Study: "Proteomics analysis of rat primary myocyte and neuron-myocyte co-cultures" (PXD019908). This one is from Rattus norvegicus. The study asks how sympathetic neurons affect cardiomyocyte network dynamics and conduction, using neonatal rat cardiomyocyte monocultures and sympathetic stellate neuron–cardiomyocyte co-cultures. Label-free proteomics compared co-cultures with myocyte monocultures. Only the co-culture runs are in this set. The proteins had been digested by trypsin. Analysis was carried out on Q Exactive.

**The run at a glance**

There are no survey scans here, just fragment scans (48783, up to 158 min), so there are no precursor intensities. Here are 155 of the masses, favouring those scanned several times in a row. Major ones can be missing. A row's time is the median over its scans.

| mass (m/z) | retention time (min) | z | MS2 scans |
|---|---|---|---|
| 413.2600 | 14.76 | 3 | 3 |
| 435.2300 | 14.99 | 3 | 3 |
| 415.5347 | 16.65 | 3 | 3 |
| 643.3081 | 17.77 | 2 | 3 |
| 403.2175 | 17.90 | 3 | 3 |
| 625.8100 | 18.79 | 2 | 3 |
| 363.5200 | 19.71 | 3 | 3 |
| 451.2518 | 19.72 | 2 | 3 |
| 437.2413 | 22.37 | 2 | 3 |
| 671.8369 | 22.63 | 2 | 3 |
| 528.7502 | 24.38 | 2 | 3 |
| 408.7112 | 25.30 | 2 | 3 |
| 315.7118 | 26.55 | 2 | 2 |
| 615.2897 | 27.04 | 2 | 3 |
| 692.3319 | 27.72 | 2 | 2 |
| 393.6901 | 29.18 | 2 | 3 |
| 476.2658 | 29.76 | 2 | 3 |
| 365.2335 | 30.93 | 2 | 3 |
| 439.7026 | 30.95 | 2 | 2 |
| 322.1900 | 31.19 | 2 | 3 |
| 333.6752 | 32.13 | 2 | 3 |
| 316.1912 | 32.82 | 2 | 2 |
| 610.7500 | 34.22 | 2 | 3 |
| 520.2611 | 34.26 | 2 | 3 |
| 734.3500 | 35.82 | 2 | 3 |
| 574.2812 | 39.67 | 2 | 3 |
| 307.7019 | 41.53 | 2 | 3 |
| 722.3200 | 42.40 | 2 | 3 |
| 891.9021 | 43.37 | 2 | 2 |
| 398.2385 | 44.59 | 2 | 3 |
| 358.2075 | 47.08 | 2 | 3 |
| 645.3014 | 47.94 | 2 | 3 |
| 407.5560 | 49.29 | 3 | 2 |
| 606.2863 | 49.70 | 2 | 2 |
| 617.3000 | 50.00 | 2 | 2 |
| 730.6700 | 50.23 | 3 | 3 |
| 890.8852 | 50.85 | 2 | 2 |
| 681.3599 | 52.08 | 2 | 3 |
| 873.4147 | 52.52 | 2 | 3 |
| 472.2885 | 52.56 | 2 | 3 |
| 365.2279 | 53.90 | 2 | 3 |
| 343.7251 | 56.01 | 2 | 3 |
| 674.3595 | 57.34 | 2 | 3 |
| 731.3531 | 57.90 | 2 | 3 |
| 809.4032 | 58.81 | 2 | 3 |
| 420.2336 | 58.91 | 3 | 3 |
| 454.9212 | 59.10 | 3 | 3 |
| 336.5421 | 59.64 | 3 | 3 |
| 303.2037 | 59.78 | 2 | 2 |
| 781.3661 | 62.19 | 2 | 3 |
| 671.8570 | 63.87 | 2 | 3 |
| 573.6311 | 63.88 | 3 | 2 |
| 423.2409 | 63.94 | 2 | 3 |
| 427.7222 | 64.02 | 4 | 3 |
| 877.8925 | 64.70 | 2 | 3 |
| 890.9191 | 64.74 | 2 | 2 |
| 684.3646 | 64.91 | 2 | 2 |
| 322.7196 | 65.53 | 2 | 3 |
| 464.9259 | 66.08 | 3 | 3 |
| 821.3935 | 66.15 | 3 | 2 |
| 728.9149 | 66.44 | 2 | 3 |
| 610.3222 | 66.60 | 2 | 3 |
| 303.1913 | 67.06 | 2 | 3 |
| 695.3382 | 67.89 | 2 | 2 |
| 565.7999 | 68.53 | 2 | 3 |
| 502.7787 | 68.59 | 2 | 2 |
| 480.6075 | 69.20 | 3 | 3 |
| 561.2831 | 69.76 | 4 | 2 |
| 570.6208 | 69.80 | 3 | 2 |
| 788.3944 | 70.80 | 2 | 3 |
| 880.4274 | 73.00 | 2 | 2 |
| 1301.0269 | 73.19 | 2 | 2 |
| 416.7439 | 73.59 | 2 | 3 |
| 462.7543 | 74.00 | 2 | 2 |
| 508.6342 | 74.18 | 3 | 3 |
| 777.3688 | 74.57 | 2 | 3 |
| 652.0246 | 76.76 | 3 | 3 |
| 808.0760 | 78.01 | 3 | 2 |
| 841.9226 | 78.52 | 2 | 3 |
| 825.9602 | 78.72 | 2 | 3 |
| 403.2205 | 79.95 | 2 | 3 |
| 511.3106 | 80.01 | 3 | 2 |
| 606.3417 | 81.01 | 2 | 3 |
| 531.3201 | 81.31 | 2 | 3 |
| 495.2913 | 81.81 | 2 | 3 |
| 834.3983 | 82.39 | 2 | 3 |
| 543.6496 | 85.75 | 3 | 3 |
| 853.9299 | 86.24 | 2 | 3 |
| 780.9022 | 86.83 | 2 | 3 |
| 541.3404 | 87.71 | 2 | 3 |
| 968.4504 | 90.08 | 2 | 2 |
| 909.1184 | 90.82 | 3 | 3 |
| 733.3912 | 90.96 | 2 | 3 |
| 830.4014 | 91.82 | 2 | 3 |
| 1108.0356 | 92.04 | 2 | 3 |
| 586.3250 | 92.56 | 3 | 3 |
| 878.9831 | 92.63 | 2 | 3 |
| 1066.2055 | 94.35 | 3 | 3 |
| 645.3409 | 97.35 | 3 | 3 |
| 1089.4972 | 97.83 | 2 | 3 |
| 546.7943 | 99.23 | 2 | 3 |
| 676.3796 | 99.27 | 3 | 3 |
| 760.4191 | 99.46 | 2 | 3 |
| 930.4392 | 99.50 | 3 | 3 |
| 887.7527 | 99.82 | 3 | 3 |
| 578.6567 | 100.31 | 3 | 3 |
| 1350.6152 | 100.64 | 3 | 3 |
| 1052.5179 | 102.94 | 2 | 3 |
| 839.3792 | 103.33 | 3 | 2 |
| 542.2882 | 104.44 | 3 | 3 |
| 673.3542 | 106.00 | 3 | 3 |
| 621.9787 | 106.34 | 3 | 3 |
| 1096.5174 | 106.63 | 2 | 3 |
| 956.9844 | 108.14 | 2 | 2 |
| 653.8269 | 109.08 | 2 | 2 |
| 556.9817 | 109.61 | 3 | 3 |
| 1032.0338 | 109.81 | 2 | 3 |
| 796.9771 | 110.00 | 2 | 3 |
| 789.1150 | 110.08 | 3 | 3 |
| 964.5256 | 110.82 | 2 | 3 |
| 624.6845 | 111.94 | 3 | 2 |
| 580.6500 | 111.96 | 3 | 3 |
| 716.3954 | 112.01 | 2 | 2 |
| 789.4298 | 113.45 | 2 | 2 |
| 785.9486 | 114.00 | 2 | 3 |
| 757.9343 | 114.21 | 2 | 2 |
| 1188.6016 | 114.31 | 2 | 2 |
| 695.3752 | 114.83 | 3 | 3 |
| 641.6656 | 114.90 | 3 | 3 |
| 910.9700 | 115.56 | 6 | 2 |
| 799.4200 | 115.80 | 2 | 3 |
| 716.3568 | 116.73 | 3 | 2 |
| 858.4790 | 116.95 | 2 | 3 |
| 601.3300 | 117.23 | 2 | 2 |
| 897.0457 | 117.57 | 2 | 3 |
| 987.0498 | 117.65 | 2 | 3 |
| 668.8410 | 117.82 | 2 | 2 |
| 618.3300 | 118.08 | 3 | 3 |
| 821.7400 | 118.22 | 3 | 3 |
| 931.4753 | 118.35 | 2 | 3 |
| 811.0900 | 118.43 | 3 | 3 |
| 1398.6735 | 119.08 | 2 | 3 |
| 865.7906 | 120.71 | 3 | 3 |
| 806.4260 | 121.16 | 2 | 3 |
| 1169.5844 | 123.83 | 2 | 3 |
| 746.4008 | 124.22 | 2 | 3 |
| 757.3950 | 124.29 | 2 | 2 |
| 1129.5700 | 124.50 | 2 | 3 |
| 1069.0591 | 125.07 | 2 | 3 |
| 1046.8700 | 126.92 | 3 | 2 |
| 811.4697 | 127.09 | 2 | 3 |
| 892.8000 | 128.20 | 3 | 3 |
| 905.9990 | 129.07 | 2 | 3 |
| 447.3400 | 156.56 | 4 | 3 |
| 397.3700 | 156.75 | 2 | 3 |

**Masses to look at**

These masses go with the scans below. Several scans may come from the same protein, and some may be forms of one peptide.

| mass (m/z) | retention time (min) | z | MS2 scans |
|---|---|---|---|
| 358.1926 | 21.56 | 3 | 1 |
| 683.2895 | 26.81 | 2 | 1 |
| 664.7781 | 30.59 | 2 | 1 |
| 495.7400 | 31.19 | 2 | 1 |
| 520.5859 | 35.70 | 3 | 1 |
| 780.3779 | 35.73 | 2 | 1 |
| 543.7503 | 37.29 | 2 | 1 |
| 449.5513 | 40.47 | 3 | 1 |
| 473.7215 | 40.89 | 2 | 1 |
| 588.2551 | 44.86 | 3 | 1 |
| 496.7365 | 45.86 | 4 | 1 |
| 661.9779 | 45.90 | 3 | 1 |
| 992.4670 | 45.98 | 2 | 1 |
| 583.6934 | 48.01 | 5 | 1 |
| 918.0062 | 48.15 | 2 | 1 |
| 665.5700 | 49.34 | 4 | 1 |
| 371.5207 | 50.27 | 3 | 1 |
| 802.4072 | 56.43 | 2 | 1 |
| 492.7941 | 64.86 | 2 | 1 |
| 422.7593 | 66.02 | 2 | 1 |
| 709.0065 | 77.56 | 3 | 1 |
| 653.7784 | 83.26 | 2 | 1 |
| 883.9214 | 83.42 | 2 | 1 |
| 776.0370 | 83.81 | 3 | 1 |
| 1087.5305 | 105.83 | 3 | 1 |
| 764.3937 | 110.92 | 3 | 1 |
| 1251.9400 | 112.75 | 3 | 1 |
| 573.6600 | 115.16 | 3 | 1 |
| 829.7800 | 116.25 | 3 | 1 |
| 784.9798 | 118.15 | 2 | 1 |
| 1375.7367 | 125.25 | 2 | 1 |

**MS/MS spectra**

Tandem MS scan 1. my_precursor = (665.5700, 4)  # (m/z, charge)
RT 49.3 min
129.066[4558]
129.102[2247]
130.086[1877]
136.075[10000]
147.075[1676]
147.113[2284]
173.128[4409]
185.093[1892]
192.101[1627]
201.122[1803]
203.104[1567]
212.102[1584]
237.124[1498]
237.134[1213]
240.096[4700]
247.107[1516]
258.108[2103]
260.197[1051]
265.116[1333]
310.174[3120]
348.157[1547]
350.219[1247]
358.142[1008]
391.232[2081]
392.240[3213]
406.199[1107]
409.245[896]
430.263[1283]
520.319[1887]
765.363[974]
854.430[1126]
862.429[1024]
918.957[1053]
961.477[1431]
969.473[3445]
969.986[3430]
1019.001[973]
Proposed peptide: EQYTTVTEGTHIERPENQHVYK
Reliability: high
Source protein: Gamma-sarcoglycan (Sgcg, Q5XID6)
Ions assigned: 136.075 -> imm(Y), 240.096 -> b2-H2O, 969.473 -> y16^2, 310.174 -> y2, 147.113 -> y1, 129.102 -> y1-H2O, 258.108 -> b2, 391.232 -> y3-H2O, 130.086 -> y1-NH3, 854.430 -> y14^2, 918.957 -> y15^2, 1019.001 -> y17^2, 409.245 -> y3

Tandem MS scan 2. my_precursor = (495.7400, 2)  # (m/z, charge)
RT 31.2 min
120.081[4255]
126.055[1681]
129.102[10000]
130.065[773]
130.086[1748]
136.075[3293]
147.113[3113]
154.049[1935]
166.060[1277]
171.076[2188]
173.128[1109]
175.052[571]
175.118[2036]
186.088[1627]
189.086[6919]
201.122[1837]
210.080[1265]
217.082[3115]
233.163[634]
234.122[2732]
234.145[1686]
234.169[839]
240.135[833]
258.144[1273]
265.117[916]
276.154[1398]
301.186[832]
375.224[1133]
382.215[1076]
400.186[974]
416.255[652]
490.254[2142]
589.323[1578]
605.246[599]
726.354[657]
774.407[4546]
Proposed peptide: SEGQVDVEK
Reliability: very high
Source protein: RCG30560 (Ryr2, A6KN28)
Ions assigned: 129.102 -> y1-H2O, 189.086 -> a2, 774.407 -> y7, 217.082 -> b2, 147.113 -> y1, 490.254 -> y4, 130.086 -> y1-NH3, 589.323 -> y5, 276.154 -> y2, 258.144 -> y2-H2O, 375.224 -> y3, 400.186 -> int(GQVD)

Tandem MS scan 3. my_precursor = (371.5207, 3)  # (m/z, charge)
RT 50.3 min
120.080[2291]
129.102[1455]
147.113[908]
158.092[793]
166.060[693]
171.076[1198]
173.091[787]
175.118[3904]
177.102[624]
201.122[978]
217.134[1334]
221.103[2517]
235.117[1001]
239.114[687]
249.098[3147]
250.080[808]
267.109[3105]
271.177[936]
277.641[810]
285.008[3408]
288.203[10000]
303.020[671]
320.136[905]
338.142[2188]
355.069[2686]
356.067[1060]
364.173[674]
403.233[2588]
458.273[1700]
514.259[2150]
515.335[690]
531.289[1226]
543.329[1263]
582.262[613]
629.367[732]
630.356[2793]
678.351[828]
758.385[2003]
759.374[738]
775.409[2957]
Proposed peptide: AEHPFQDLR
Reliability: very high
Source protein: Gamma-sarcoglycan (Sgcg, Q5XID6)
Ions assigned: 288.203 -> y2, 175.118 -> y1, 249.098 -> int(EH-H2O), 267.109 -> int(EH), 775.409 -> y6, 403.233 -> y3, 120.080 -> imm(F), 338.142 -> b3, 514.259 -> y4-NH3, 758.385 -> y6-NH3, 531.289 -> y4, 235.117 -> int(HP), 271.177 -> y2-NH3, 320.136 -> b3-H2O, 678.351 -> y5, 158.092 -> y1-NH3, 173.091 -> a2, 239.114 -> int(EH-CO), 582.262 -> b5

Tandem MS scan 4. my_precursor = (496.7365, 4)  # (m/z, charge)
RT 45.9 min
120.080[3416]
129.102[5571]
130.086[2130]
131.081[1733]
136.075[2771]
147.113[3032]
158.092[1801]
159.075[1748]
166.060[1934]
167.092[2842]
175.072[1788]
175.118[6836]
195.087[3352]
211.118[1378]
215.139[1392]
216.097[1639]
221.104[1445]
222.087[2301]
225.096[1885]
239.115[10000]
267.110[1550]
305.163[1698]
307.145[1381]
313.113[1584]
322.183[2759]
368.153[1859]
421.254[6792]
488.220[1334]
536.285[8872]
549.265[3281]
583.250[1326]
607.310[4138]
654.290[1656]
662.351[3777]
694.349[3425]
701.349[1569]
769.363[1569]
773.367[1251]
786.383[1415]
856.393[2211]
Proposed peptide: THESQALDRDHSADVFR
Reliability: very high
Source protein: Prostacyclin synthase (Ptgis, Q62969)
Ions assigned: 239.115 -> b2, 536.285 -> y4, 175.118 -> y1, 421.254 -> y3, 607.310 -> y5, 694.349 -> y6, 120.080 -> imm(F), 322.183 -> y2, 225.096 -> int(HS), 368.153 -> b3, 158.092 -> y1-NH3, 159.075 -> int(SA), 131.081 -> int(SA-CO), 305.163 -> y2-NH3, 654.290 -> b6, 216.097 -> int(SQ), 701.349 -> y12^2, 267.110 -> int(HE), 221.104 -> b2-H2O, 211.118 -> a2, 583.250 -> b5

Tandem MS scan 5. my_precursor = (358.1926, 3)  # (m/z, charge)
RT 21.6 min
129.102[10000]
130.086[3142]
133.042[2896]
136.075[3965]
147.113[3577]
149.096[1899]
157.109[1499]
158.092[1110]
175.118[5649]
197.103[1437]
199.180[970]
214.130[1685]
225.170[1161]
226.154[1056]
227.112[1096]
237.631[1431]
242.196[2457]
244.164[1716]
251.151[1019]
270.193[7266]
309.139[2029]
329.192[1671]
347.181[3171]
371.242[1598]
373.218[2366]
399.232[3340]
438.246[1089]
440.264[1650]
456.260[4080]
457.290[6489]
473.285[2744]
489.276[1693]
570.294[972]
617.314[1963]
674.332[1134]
Proposed peptide: RLEGC[Carbamidomethyl]GRPK
Reliability: very high
Source protein: Solute carrier family 41 member (Slc41a3, A0A8I6A7H0)
Ions assigned: 129.102 -> y1-H2O, 270.193 -> b2, 457.290 -> y4, 456.260 -> b4, 147.113 -> y1, 399.232 -> b3, 130.086 -> y1-NH3, 133.042 -> imm(C(cam)), 242.196 -> a2, 617.314 -> y5, 244.164 -> y2, 214.130 -> int(GR), 440.264 -> y4-NH3, 371.242 -> a3, 674.332 -> y6, 438.246 -> b4-H2O, 226.154 -> y2-H2O

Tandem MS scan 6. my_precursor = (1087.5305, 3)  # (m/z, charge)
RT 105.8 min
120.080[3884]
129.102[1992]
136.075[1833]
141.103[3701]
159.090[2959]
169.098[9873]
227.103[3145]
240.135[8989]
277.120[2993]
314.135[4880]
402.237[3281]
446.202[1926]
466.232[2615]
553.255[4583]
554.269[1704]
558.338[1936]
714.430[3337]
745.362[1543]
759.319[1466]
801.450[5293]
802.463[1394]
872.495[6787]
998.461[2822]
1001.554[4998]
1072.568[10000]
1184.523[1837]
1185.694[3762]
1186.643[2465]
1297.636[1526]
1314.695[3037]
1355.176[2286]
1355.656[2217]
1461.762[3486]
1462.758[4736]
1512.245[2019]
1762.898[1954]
Proposed peptide: PAAPESPGYQWLSDGSGVFEIAEASGVRPGTK
Reliability: very high
Source protein: Heat shock protein 75 kDa, mitochondrial (Trap1, Q5XHZ0)
Ions assigned: 1072.568 -> y11, 169.098 -> b2, 240.135 -> b3, 872.495 -> y9, 801.450 -> y8, 1001.554 -> y10, 314.135 -> int(PES), 1462.758 -> y14 13C, 553.255 -> b6, 120.080 -> imm(F), 141.103 -> a2, 1461.762 -> y14, 714.430 -> y7, 402.237 -> y4, 227.103 -> int(PE), 1314.695 -> y13, 277.120 -> int(FE), 159.090 -> imm(W), 998.461 -> b10, 466.232 -> b5, 129.102 -> y1-H2O, 558.338 -> y5, 446.202 -> int(PGYQ), 1184.523 -> b11, 136.075 -> imm(Y), 1297.636 -> b12

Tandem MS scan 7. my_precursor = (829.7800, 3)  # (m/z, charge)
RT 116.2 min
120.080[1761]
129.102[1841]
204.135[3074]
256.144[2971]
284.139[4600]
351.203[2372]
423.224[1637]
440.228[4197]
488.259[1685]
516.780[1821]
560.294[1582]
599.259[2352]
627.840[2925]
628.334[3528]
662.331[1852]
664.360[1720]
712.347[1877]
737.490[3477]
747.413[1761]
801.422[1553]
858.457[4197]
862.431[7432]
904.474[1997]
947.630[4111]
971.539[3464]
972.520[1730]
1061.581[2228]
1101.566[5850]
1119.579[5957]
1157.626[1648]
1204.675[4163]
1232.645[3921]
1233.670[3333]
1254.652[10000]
Proposed peptide: RPGEPPLDLGSIPWLGHALEFGK via the M+1 peak
Reliability: very high
Source protein: Prostacyclin synthase (Ptgis, Q62969)
Ions assigned: 1254.652 -> y11, 862.431 -> b8, 1119.579 -> b11, 1101.566 -> b11-H2O, 284.139 -> int(PW), 440.228 -> b4, 858.457 -> y8, 1204.675 -> a12, 1232.645 -> b12, 971.539 -> y9, 204.135 -> y2, 256.144 -> int(PW-CO), 627.840 -> y11^2, 351.203 -> y3, 129.102 -> y1-H2O, 516.780 -> b10^2, 120.080 -> imm(F), 747.413 -> b7, 664.360 -> y6, 488.259 -> b9^2, 1157.626 -> y10, 423.224 -> int(PPLD), 560.294 -> b11^2, 801.422 -> y7

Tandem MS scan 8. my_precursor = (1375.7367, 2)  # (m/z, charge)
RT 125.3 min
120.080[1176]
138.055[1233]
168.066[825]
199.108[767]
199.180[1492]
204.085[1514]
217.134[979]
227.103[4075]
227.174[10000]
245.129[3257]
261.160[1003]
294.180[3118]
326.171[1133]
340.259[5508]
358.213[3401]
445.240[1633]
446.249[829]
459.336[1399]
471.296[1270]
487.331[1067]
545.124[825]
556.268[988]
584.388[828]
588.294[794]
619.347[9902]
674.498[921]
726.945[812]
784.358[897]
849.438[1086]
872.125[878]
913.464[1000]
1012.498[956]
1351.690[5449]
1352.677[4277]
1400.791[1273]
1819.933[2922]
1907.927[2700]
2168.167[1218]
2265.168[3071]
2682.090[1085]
Proposed peptide: LLLFPFLSPQKDPEIYTEPEVFK
Reliability: high
Source protein: Prostacyclin synthase (Ptgis, Q62969)
Ions assigned: 227.174 -> b2, 619.347 -> y5, 340.259 -> b3, 1351.690 -> y11, 227.103 -> int(PE), 358.213 -> int(LFP), 245.129 -> int(FP), 294.180 -> y2, 1819.933 -> y15, 199.180 -> a2, 459.336 -> a4, 471.296 -> int(LLFP), 120.080 -> imm(F), 326.171 -> int(PEV), 849.438 -> y7, 487.331 -> b4, 261.160 -> int(LF), 217.134 -> int(FP-CO), 1012.498 -> y8, 584.388 -> b5, 199.108 -> int(PE-CO)

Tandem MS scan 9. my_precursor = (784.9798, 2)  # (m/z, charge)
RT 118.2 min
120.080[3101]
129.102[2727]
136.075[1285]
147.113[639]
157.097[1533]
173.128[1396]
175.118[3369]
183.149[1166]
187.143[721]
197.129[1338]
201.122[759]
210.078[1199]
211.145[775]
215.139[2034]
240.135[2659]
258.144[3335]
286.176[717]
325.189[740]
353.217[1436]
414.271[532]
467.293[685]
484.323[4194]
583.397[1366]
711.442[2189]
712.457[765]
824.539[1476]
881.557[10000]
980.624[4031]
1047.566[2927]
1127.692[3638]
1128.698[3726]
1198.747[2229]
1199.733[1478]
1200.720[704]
Proposed peptide: GVTLAFVGLQVPVLR
Reliability: very high
Source protein: Sodium-independent sulfate anion transporter (Slc26a11, F1M067)
Ions assigned: 881.557 -> y8, 484.323 -> y4, 980.624 -> y9, 1128.698 -> y10 13C, 1127.692 -> y10, 175.118 -> y1, 258.144 -> b3, 120.080 -> imm(F), 129.102 -> a2, 240.135 -> b3-H2O, 1198.747 -> y11, 711.442 -> y6, 215.139 -> int(TL), 157.097 -> b2, 824.539 -> y7, 353.217 -> b4-H2O, 173.128 -> int(VT-CO), 583.397 -> y5, 197.129 -> int(VP), 201.122 -> int(VT), 325.189 -> int(QVP), 187.143 -> int(TL-CO), 286.176 -> int(TLA), 467.293 -> y4-NH3

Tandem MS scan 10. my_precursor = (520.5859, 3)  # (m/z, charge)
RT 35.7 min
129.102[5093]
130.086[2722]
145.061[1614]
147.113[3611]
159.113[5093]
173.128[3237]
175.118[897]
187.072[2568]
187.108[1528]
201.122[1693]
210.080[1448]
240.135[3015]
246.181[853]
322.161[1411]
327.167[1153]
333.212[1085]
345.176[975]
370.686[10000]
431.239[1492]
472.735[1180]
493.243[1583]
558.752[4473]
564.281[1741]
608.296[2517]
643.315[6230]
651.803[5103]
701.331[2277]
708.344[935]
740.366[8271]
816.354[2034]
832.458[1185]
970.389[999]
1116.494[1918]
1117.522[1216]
Proposed peptide: GSLSVGDKDHAC[Carbamidomethyl]SVK
Reliability: very high
Source protein: Prostacyclin synthase (Ptgis, Q62969)
Ions assigned: 651.803 -> y12^2, 129.102 -> y1-H2O, 159.113 -> int(SV-CO), 558.752 -> y10^2, 147.113 -> y1, 173.128 -> int(SL-CO), 240.135 -> b3-H2O, 130.086 -> y1-NH3, 608.296 -> y11^2, 701.331 -> y6, 816.354 -> y7, 1116.494 -> y10, 564.281 -> y5, 201.122 -> int(SL), 145.061 -> b2, 493.243 -> y4, 187.108 -> int(SV), 472.735 -> y8^2, 327.167 -> b4-H2O, 333.212 -> y3, 345.176 -> b4, 708.344 -> y13^2, 246.181 -> y2

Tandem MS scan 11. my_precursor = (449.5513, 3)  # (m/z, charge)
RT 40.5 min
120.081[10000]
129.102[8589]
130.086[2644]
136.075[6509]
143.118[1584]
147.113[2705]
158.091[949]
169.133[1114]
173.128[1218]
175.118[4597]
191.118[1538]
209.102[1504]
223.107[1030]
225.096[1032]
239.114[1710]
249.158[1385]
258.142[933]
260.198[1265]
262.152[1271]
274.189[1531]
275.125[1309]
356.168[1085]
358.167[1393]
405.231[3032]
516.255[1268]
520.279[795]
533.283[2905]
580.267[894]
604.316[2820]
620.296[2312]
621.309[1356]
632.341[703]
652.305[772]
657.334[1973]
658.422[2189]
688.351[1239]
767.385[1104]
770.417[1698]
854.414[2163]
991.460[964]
Proposed peptide: FAHHSYAQMVR
Reliability: very high
Source protein: Carboxypeptidase Z (Cpz, O54858)
Ions assigned: 120.081 -> imm(F), 136.075 -> imm(Y), 175.118 -> y1, 405.231 -> y3, 533.283 -> y4, 604.316 -> y5, 854.414 -> y7, 191.118 -> a2, 274.189 -> y2, 209.102 -> int(AH), 275.125 -> int(HH), 516.255 -> y4-NH3, 767.385 -> y6, 356.168 -> b3, 225.096 -> int(HS), 991.460 -> y8, 158.091 -> y1-NH3, 580.267 -> b5

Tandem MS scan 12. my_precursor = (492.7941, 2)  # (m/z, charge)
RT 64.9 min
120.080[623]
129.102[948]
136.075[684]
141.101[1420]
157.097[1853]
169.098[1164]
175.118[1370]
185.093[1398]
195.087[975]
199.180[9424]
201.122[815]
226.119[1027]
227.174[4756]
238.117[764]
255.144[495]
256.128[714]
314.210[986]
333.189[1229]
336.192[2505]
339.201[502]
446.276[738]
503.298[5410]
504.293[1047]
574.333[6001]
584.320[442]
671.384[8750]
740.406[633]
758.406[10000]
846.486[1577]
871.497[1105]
Proposed peptide: LLSPAGLASR
Reliability: very high
Source protein: Prostacyclin synthase (Ptgis, Q62969)
Ions assigned: 758.406 -> y8, 199.180 -> a2, 671.384 -> y7, 574.333 -> y6, 503.298 -> y5, 227.174 -> b2, 336.192 -> y7^2, 157.097 -> int(SP-CO), 141.101 -> int(PA-CO), 185.093 -> int(SP), 175.118 -> y1, 333.189 -> y3, 169.098 -> int(PA), 871.497 -> y9, 226.119 -> int(PAG), 314.210 -> b3, 201.122 -> int(LS), 238.117 -> int(SPA-H2O), 446.276 -> y4, 256.128 -> int(SPA), 740.406 -> y8-H2O, 339.201 -> int(PAGL)

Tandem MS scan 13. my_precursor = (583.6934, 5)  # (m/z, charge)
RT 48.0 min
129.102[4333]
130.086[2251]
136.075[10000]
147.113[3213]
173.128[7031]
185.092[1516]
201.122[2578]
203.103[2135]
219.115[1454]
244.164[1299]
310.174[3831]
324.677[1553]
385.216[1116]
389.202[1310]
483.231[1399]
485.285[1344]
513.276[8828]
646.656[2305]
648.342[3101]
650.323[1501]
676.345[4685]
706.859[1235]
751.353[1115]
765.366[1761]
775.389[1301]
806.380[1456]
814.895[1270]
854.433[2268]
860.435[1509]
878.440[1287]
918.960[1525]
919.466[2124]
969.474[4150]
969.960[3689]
Compared with scan 1, this peptide measures about 255.18 Da heavier. The peaks in common include scan 1's y1, y2, y14^2, y15^2 and y16^2. Moved by the same mass: that scan's b2 to 513.276 (b4 here).
Proposed peptide: VREQYTTVTEGTHIERPENQHVYK
Reliability: very high
Source protein: Gamma-sarcoglycan (Sgcg, Q5XID6)
Ions assigned: 136.075 -> imm(Y), 513.276 -> b4, 173.128 -> int(TV-CO), 676.345 -> b5, 129.102 -> y1-H2O, 969.474 -> y16^2, 310.174 -> y2, 147.113 -> y1, 648.342 -> a5, 201.122 -> int(TV), 646.656 -> y16^3, 854.433 -> y14^2, 130.086 -> y1-NH3, 203.103 -> int(TT), 919.466 -> y15^2 13C, 918.960 -> y15^2, 185.092 -> int(TT-H2O), 860.435 -> b7-H2O, 650.323 -> y10^2, 485.285 -> a4, 389.202 -> b6^2, 775.389 -> y12^2, 878.440 -> b7, 706.859 -> y11^2, 385.216 -> b3

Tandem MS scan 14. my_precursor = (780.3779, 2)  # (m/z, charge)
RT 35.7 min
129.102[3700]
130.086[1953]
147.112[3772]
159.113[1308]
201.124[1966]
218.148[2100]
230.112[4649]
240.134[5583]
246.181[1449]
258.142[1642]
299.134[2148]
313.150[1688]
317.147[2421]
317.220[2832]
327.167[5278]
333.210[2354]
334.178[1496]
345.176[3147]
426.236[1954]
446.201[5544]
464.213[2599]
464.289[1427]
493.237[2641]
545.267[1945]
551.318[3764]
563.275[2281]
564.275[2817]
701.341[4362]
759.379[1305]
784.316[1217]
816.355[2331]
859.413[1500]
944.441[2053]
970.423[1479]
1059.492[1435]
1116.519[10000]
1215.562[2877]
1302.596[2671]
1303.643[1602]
The same neutral mass as scan 10, in a different charge state and at about the same time. Recurring here: that scan's y1, y2, y3, y4, y5, y6, y7 and y10.
Proposed peptide: GSLSVGDKDHAC[Carbamidomethyl]SVK
Reliability: very high
Source protein: Prostacyclin synthase (Ptgis, Q62969)
Ions assigned: 1116.519 -> y10, 240.134 -> b3-H2O, 327.167 -> b4-H2O, 701.341 -> y6, 147.112 -> y1, 129.102 -> y1-H2O, 345.176 -> b4, 1215.562 -> y11, 564.275 -> y5, 1302.596 -> y12, 493.237 -> y4, 464.213 -> y8-NH3^2, 333.210 -> y3, 816.355 -> y7, 944.441 -> y8, 201.124 -> int(SL), 426.236 -> b5-H2O, 130.086 -> y1-NH3, 258.142 -> b3, 859.413 -> b9, 246.181 -> y2, 1059.492 -> y9

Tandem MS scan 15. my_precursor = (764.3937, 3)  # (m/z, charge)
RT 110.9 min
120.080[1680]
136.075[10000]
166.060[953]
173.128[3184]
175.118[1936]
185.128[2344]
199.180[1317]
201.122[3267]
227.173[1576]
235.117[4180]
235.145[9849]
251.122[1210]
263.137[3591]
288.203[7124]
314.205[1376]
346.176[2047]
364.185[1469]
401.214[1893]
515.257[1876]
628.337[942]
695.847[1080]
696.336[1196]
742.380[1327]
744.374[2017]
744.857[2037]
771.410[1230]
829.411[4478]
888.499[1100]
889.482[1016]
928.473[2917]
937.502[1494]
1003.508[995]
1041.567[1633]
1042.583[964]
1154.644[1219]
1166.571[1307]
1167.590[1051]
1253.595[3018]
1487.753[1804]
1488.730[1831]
Proposed peptide: YVTVLLDPHSYDTVVWDLR
Reliability: very high
Source protein: Prostacyclin synthase (Ptgis, Q62969)
Ions assigned: 136.075 -> imm(Y), 235.145 -> a2, 288.203 -> y2, 235.117 -> int(PH), 263.137 -> b2, 201.122 -> int(VT), 173.128 -> int(VT-CO), 1253.595 -> y10, 346.176 -> b3-H2O, 744.374 -> y12^2, 175.118 -> y1, 1487.753 -> y12, 227.173 -> int(LL), 364.185 -> b3, 314.205 -> int(TVL), 199.180 -> int(LL-CO), 1166.571 -> y9, 888.499 -> y7, 695.847 -> y11^2, 1003.508 -> y8

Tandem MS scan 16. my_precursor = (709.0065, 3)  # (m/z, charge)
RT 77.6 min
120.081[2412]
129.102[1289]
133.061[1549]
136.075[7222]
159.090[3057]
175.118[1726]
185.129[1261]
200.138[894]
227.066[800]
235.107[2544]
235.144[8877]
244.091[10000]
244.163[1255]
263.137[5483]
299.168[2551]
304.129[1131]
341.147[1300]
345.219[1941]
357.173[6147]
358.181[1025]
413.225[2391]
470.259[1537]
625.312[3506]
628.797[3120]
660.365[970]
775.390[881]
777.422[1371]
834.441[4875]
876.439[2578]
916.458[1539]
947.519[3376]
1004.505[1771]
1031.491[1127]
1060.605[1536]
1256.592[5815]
Proposed peptide: VYVSSFWPQDYKPDTHR
Reliability: high
Source protein: Sarcalumenin (Srl, F1LWG8)
Ions assigned: 235.144 -> a2, 136.075 -> imm(Y), 1256.592 -> y10, 263.137 -> b2, 625.312 -> y5, 628.797 -> y10^2, 159.090 -> imm(W), 235.107 -> int(SF), 120.081 -> imm(F), 413.225 -> y3, 175.118 -> y1, 916.458 -> y7, 1031.491 -> y8
Likely also present: DQLLLGPTYATPK [z=2] - 244.091 -> b2, 244.163 -> y2, 357.173 -> b3, 470.259 -> b4, 947.519 -> y9, 1060.605 -> y10

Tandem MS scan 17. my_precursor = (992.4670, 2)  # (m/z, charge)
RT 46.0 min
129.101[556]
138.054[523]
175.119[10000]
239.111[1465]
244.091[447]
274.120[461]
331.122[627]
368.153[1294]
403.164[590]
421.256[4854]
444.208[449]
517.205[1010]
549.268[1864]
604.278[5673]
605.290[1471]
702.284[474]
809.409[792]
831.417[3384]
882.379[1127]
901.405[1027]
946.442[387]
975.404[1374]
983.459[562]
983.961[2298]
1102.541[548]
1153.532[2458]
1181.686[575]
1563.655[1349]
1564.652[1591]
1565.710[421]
Same neutral mass as scan 4, at another charge and at about the same time. Recurring here: scan 4's b2, b3, y1 and y3.
Proposed peptide: THESQALDRDHSADVFR
Reliability: high
Source protein: Prostacyclin synthase (Ptgis, Q62969)
Ions assigned: 175.119 -> y1, 421.256 -> y3, 831.417 -> y7, 1153.532 -> b10, 983.961 -> prec-NH3^2, 1564.652 -> b14 13C, 239.111 -> b2, 1563.655 -> b14, 368.153 -> b3, 882.379 -> b8, 983.459 -> prec-H2O^2, 1102.541 -> y9, 946.442 -> y8

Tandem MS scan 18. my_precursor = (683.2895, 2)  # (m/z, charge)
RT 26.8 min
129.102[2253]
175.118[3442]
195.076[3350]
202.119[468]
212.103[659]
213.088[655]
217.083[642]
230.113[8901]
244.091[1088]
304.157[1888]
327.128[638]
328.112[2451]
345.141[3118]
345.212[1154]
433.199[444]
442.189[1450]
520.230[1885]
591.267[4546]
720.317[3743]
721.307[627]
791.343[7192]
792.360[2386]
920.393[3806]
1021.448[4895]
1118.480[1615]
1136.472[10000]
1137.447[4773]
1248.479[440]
Proposed peptide: TQDTEAEASEER
Reliability: very high
Source protein: Sarcalumenin (Srl, F1LWG8)
Ions assigned: 1136.472 -> y10, 230.113 -> b2, 791.343 -> y7, 1021.448 -> y9, 591.267 -> y5, 920.393 -> y8, 720.317 -> y6, 175.118 -> y1, 345.141 -> b3, 328.112 -> b3-NH3, 304.157 -> y2, 520.230 -> y4, 1118.480 -> y10-H2O, 244.091 -> int(QD), 212.103 -> b2-H2O, 213.088 -> b2-NH3, 217.083 -> int(DT), 327.128 -> b3-H2O, 202.119 -> a2, 433.199 -> y3

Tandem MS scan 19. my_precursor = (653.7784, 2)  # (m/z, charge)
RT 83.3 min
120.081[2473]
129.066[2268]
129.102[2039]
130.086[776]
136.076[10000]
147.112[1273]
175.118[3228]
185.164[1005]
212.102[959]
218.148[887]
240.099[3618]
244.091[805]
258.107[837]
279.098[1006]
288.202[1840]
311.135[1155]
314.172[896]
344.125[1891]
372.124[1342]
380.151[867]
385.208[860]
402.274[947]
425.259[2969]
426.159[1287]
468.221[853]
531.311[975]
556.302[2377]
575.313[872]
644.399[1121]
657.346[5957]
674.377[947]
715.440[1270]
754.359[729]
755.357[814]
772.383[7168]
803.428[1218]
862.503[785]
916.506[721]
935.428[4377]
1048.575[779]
Proposed peptide: unassigned
Several fragments fit a peptide of similar m/z: EQADFAIEALAK [z=2] - 147.112 -> y1, 218.148 -> y2, 258.107 -> b2, 402.274 -> y4, 531.311 -> y5, 644.399 -> y6, 715.440 -> y7, 862.503 -> y8

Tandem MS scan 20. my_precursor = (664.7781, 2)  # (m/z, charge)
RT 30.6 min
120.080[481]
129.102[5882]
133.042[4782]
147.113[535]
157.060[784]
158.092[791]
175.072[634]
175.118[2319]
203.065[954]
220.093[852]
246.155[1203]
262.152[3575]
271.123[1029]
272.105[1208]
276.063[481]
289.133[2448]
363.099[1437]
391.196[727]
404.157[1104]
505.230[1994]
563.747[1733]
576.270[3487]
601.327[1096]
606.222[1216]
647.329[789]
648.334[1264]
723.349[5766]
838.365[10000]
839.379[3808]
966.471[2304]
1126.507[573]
Proposed peptide: SDC[Carbamidomethyl]KDFANESR
Reliability: very high
Source protein: Heat shock protein 75 kDa, mitochondrial (Trap1, Q5XHZ0)
Ions assigned: 838.365 -> y7, 723.349 -> y6, 133.042 -> imm(C(cam)), 262.152 -> y2, 576.270 -> y5, 289.133 -> int(C[Carbamidomethyl]K), 175.118 -> y1, 966.471 -> y8, 505.230 -> y4, 563.747 -> y9^2, 363.099 -> b3, 606.222 -> b5, 404.157 -> b7-NH3^2, 203.065 -> b2, 158.092 -> y1-NH3, 391.196 -> y3, 175.072 -> a2, 1126.507 -> y9, 120.080 -> imm(F), 276.063 -> int(DC[Carbamidomethyl])

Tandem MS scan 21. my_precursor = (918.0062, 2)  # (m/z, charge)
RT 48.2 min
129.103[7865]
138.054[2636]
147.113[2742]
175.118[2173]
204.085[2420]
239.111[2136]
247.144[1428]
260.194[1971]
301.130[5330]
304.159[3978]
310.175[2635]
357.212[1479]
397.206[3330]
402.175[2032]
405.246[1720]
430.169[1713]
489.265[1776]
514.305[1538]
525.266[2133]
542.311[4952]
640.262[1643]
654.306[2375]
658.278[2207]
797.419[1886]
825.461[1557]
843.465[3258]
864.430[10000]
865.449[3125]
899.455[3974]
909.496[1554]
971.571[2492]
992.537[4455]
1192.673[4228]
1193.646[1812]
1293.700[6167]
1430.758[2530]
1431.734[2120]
Proposed peptide: KIYHTSIKPLEQSYK
Reliability: very high
Source protein: Sarcalumenin (Srl, F1LWG8)
Ions assigned: 864.430 -> y7, 129.103 -> y1-H2O, 1293.700 -> y11, 301.130 -> int(YH), 542.311 -> b4, 992.537 -> y8, 1192.673 -> y10, 397.206 -> y3, 843.465 -> b7, 147.113 -> y1, 310.175 -> y2, 1430.758 -> y12, 971.571 -> b8, 654.306 -> y5, 239.111 -> int(HT), 525.266 -> y4, 402.175 -> int(YHT), 797.419 -> y13^2, 405.246 -> b3, 825.461 -> b7-H2O, 909.496 -> prec-NH3^2

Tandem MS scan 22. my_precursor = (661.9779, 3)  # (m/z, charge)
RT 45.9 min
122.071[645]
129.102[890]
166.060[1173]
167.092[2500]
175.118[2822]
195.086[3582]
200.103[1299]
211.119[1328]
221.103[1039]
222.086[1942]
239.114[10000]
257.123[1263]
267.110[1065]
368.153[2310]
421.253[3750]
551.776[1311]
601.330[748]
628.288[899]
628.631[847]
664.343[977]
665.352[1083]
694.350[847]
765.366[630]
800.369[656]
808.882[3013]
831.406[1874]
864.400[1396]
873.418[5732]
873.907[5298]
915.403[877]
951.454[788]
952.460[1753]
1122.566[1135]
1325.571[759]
The same neutral mass as scan 4, in a different charge state and at about the same time. Shared peaks include scan 4's b2, b3, y1, y3 and y6.
Proposed peptide: THESQALDRDHSADVFR
Reliability: very high
Source protein: Prostacyclin synthase (Ptgis, Q62969)
Ions assigned: 239.114 -> b2, 873.418 -> y15^2, 421.253 -> y3, 808.882 -> y14^2, 175.118 -> y1, 368.153 -> b3, 831.406 -> y7, 864.400 -> b8-H2O, 211.119 -> a2, 551.776 -> y9^2, 200.103 -> int(QA), 267.110 -> int(HE), 221.103 -> b2-H2O, 694.350 -> y6, 800.369 -> y14-NH3^2, 765.366 -> y13^2

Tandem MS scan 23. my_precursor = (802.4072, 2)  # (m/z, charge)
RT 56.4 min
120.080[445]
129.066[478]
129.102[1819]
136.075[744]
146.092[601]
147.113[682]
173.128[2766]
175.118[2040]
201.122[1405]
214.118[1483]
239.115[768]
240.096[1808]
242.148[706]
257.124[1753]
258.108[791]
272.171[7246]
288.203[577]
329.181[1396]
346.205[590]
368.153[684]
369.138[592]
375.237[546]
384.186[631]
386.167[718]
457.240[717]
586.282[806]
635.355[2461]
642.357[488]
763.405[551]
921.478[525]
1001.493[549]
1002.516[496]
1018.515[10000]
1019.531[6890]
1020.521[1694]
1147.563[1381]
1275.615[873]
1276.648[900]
Proposed peptide: SLQQEPGTQPYSIR
Reliability: very high
Source protein: Sodium-independent sulfate anion transporter (Slc26a11, F1M067)
Ions assigned: 1018.515 -> y9, 173.128 -> a2, 635.355 -> y5, 175.118 -> y1, 240.096 -> int(QE-H2O), 257.124 -> int(QQ), 201.122 -> b2, 329.181 -> b3, 1147.563 -> y10, 1275.615 -> y11, 586.282 -> b5, 258.108 -> int(QE), 136.075 -> imm(Y), 386.167 -> int(QQE), 457.240 -> b4, 242.148 -> int(LQ), 368.153 -> int(QQE-H2O), 384.186 -> int(PGTQ), 288.203 -> y2, 763.405 -> y6, 1001.493 -> y9-NH3, 375.237 -> y3, 921.478 -> y8

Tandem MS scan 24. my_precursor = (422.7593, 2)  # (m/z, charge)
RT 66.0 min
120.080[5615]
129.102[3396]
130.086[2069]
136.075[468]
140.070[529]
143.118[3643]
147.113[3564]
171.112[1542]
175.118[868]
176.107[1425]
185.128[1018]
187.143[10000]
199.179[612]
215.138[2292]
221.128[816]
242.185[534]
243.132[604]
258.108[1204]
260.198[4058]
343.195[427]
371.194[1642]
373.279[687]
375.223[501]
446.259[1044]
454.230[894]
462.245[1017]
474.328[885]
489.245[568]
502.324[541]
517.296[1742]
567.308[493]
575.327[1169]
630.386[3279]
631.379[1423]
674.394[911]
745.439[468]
Proposed peptide: TLLAADLK
Reliability: very high
Source protein: Sodium-independent sulfate anion transporter (Slc26a11, F1M067)
Ions assigned: 187.143 -> a2, 260.198 -> y2, 147.113 -> y1, 129.102 -> y1-H2O, 630.386 -> y6, 215.138 -> b2, 130.086 -> y1-NH3, 517.296 -> y5, 371.194 -> int(LAAD), 258.108 -> int(AAD), 446.259 -> y4, 185.128 -> int(LA), 242.185 -> y2-H2O, 375.223 -> y3, 567.308 -> b6-H2O

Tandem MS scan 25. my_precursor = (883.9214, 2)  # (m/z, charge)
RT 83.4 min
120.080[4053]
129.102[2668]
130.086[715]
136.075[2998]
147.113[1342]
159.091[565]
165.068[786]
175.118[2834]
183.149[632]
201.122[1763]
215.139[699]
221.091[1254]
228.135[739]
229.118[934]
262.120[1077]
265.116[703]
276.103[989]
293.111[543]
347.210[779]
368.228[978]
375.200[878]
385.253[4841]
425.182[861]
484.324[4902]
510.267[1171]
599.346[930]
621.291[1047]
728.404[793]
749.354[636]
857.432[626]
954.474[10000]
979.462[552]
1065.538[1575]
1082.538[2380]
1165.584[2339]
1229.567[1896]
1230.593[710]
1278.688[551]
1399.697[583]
Proposed peptide: YGFGLM[Oxidation]QPEEDVPIR
Reliability: very high
Source protein: Prostacyclin synthase (Ptgis, Q62969)
Ions assigned: 954.474 -> y8, 484.324 -> y4, 385.253 -> y3, 120.080 -> imm(F), 136.075 -> imm(Y), 175.118 -> y1, 1082.538 -> y9, 1165.584 -> y10-CH4SO, 1229.567 -> y10, 1065.538 -> y9-NH3, 221.091 -> b2, 368.228 -> y3-NH3, 599.346 -> y5, 375.200 -> int(GFGL), 425.182 -> b4, 728.404 -> y6, 749.354 -> b7-CH4SO, 857.432 -> y7, 1399.697 -> y12

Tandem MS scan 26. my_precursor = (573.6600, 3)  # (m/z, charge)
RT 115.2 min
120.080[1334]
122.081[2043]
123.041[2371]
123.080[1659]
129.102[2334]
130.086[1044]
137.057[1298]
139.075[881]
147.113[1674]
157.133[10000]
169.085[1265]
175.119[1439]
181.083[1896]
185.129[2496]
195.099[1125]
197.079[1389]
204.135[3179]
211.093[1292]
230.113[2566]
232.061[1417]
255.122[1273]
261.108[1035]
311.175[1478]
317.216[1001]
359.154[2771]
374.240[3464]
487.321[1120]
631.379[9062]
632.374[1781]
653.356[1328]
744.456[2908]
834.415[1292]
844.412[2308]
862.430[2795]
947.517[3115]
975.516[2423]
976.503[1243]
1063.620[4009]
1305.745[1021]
Proposed peptide: AITQELPSLLGSIGLGK, carrying a sodium ion in place of a proton (+21.982 Da) at an undetermined site
Reliability: high
Source protein: Sarcalumenin (Srl, F1LWG8)
Ions assigned: 157.133 -> a2, 631.379 -> y7, 374.240 -> y4, 204.135 -> y2, 947.517 -> a9, 744.456 -> y8, 862.430 -> b8, 230.113 -> int(TQ), 185.129 -> b2, 975.516 -> b9, 129.102 -> y1-H2O, 844.412 -> b8-H2O, 147.113 -> y1, 487.321 -> y5, 130.086 -> y1-NH3, 1305.745 -> y13, 317.216 -> y3

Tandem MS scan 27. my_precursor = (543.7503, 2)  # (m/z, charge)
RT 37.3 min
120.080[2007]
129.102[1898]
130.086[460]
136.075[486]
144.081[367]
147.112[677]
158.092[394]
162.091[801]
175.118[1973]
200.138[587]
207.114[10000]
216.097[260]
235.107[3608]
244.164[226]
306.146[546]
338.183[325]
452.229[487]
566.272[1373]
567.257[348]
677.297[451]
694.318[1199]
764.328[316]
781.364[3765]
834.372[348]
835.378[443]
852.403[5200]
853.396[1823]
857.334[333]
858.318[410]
Proposed peptide: SFASQNNYR
Reliability: very high
Source protein: Sodium-independent sulfate anion transporter (Slc26a11, F1M067)
Ions assigned: 207.114 -> a2, 852.403 -> y7, 781.364 -> y6, 235.107 -> b2, 120.080 -> imm(F), 175.118 -> y1, 566.272 -> y4, 694.318 -> y5, 306.146 -> b3, 452.229 -> y3, 136.075 -> imm(Y), 677.297 -> y5-NH3, 835.378 -> y7-NH3, 158.092 -> y1-NH3, 834.372 -> y7-H2O, 338.183 -> y2, 764.328 -> y6-NH3, 216.097 -> int(SQ)

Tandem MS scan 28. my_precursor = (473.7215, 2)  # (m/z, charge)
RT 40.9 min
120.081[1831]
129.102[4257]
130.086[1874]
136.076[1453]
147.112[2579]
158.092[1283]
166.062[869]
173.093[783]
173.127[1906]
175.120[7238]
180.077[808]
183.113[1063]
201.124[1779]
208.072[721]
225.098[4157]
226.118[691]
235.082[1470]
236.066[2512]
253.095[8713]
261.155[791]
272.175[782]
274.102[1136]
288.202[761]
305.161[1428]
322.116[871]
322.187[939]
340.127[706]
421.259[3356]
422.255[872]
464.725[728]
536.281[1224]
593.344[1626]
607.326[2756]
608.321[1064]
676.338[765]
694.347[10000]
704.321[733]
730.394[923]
Relative to scan 22, the neutral mass is about 1037.48 Da lighter. The peaks in common include scan 22's y1, y3 and y6.
Proposed peptide: DHSADVFR
Reliability: very high
Source protein: Prostacyclin synthase (Ptgis, Q62969)
Ions assigned: 694.347 -> y6, 253.095 -> b2, 175.120 -> y1, 225.098 -> a2, 421.259 -> y3, 607.326 -> y5, 120.081 -> imm(F), 235.082 -> b2-H2O, 305.161 -> y2-NH3, 158.092 -> y1-NH3, 536.281 -> y4, 322.187 -> y2, 322.116 -> b3-H2O, 676.338 -> y6-H2O, 464.725 -> prec-H2O^2, 340.127 -> b3

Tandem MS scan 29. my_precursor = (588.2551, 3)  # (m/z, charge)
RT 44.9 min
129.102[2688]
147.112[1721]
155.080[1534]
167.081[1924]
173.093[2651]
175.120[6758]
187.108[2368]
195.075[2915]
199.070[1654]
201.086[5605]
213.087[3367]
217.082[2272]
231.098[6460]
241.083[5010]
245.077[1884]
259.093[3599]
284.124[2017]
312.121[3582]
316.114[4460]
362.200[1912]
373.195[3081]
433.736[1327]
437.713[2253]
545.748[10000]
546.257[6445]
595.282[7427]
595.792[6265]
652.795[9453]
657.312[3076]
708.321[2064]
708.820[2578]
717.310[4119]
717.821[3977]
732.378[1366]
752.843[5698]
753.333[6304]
Proposed peptide: EEAEDVSEEAPMRDR
Reliability: very high
Source protein: Sarcalumenin (Srl, F1LWG8)
Ions assigned: 545.748 -> y9^2, 652.795 -> y11^2, 595.282 -> y10^2, 175.120 -> y1, 231.098 -> a2, 752.843 -> y13^2, 201.086 -> int(EA), 241.083 -> b2-H2O, 316.114 -> int(AED), 717.310 -> y12^2, 259.093 -> b2, 312.121 -> b3-H2O, 373.195 -> y6^2, 657.312 -> y5-NH3, 173.093 -> int(EA-CO), 708.820 -> y12-NH3^2, 187.108 -> int(VS), 217.082 -> int(SE), 437.713 -> y7^2, 708.321 -> y12-H2O^2, 245.077 -> int(ED), 199.070 -> int(SE-H2O)

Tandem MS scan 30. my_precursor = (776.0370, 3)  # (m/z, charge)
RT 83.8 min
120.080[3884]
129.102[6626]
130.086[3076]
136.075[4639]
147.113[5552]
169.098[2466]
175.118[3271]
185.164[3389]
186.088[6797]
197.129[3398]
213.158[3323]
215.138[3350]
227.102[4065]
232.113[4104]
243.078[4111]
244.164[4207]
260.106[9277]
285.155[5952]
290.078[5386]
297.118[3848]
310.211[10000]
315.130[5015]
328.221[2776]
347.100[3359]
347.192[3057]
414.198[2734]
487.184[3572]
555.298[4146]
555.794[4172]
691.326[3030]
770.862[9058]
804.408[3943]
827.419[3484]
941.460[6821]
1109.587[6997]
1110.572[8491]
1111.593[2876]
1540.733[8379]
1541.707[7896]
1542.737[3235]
Proposed peptide: VC[Carbamidomethyl]EGQVLPEMEIHLQTDAEK
Reliability: high
Source protein: Heat shock protein 75 kDa, mitochondrial (Trap1, Q5XHZ0)
Ions assigned: 310.211 -> int(VLP), 260.106 -> b2, 770.862 -> y13^2, 1540.733 -> y13, 941.460 -> y8, 129.102 -> y1-H2O, 285.155 -> int(GQV), 147.113 -> y1, 315.130 -> int(EGQ), 232.113 -> a2, 804.408 -> y7, 297.118 -> int(EGQ-H2O), 487.184 -> int(PEME), 827.419 -> y14^2, 347.100 -> int(C[Carbamidomethyl]EG), 130.086 -> y1-NH3, 347.192 -> y3, 691.326 -> y6, 414.198 -> int(EGQV)

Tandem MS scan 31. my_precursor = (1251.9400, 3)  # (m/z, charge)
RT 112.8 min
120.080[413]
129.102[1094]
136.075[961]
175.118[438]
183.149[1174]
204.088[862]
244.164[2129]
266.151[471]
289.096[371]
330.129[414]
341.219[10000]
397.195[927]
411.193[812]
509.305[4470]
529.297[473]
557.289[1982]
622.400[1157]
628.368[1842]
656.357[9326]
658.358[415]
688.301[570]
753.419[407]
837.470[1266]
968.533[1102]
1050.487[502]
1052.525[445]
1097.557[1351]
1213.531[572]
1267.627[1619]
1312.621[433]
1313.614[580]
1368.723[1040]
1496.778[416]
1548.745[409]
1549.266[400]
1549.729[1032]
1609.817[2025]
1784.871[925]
Proposed peptide: KAEEVVPPAMYQFSQYVC[Carbamidomethyl]QQTGLEMSQLPAPPK via the M+2 peak
Reliability: moderate
Source protein: MICOS complex subunit MIC13 (Micos13, M0R719), if the peptide is right
Ions assigned: 341.219 -> y3, 656.357 -> b6, 509.305 -> y5, 244.164 -> y2, 557.289 -> b5, 628.368 -> a6, 1097.557 -> y10, 837.470 -> y8, 622.400 -> y6, 968.533 -> y9, 129.102 -> y1-H2O, 1368.723 -> y13, 136.075 -> imm(Y), 1784.871 -> y16, 529.297 -> a5, 266.151 -> int(PPA), 1052.525 -> b10, 1496.778 -> y14, 330.129 -> int(AEE), 120.080 -> imm(F), 1548.745 -> y27^2, 753.419 -> b7, 289.096 -> int(C[Carbamidomethyl]Q)

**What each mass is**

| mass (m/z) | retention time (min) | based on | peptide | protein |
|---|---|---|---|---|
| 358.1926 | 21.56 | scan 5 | RLEGC[Carbamidomethyl]GRPK | Slc41a3 |
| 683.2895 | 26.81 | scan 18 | TQDTEAEASEER | Srl |
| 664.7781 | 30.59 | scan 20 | SDC[Carbamidomethyl]KDFANESR | Trap1 |
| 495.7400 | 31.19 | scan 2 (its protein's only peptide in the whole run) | SEGQVDVEK | Ryr2 (rests on one peptide) |
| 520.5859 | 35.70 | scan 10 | GSLSVGDKDHAC[Carbamidomethyl]SVK | Ptgis |
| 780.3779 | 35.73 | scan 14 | GSLSVGDKDHAC[Carbamidomethyl]SVK | Ptgis |
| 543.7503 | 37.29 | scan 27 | SFASQNNYR | Slc26a11 |
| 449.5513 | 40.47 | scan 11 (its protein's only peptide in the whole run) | FAHHSYAQMVR | Cpz (rests on one peptide) |
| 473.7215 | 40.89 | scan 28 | DHSADVFR | Ptgis |
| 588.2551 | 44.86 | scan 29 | EEAEDVSEEAPMRDR | Srl |
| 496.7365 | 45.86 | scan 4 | THESQALDRDHSADVFR | Ptgis |
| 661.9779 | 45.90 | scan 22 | THESQALDRDHSADVFR | Ptgis |
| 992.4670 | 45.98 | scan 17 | THESQALDRDHSADVFR | Ptgis |
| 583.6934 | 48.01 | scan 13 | VREQYTTVTEGTHIERPENQHVYK | Sgcg |
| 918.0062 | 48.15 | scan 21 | KIYHTSIKPLEQSYK | Srl |
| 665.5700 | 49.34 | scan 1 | EQYTTVTEGTHIERPENQHVYK | Sgcg |
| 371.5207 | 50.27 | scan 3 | AEHPFQDLR | Sgcg |
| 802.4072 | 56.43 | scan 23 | SLQQEPGTQPYSIR | Slc26a11 |
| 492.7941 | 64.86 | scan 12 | LLSPAGLASR | Ptgis |
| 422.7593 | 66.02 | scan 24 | TLLAADLK | Slc26a11 |
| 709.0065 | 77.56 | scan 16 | VYVSSFWPQDYKPDTHR | Srl |
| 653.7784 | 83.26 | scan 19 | no label | - |
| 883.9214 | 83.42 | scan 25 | YGFGLM[Oxidation]QPEEDVPIR | Ptgis |
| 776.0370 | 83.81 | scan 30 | VC[Carbamidomethyl]EGQVLPEMEIHLQTDAEK | Trap1 |
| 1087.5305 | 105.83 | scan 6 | PAAPESPGYQWLSDGSGVFEIAEASGVRPGTK | Trap1 |
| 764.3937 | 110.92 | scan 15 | YVTVLLDPHSYDTVVWDLR | Ptgis |
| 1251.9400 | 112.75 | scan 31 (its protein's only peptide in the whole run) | KAEEVVPPAMYQFSQYVC[Carbamidomethyl]QQTGLEMSQLPAPPK via the M+2 peak (uncertain) | Micos13, if the peptide is right (rests on one peptide) |
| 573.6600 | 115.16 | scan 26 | AITQELPSLLGSIGLGK plus a sodium ion in place of a proton (+21.982 Da), site not determined | Srl |
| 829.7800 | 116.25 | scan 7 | RPGEPPLDLGSIPWLGHALEFGK via the M+1 peak | Ptgis |
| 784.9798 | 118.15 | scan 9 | GVTLAFVGLQVPVLR | Slc26a11 |
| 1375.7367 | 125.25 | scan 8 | LLLFPFLSPQKDPEIYTEPEVFK | Ptgis |

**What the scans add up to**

- Scans 1, 3 and 13: 3 peptides of Gamma-sarcoglycan (Sgcg, Q5XID6). These scans cover residues 2-25 and 186-194 of its 292 residues.
- Scans 4, 7, 8, 10, 12, 14, 15, 17, 22, 25 and 28: 8 peptides of Prostacyclin synthase (Ptgis, Q62969). These scans cover residues 27-49, 74-92, 190-206, 221-235, 241-250, 384-406 and 482-496 of its 501 residues.
- Scans 6, 20 and 30: 3 peptides of Heat shock protein 75 kDa, mitochondrial (Trap1, Q5XHZ0). These scans cover residues 134-153, 223-254 and 261-271 of its 706 residues.
- Scans 9, 23, 24 and 27: 4 peptides of Sodium-independent sulfate anion transporter (Slc26a11, F1M067). These scans cover residues 310-318, 526-548 and 562-575 of its 593 residues.
- Scans 16, 18, 21, 26 and 29: 5 peptides of Sarcalumenin (Srl, F1LWG8). These scans cover residues 428-439, 452-466, 493-507, 719-735 and 865-881 of its 904 residues.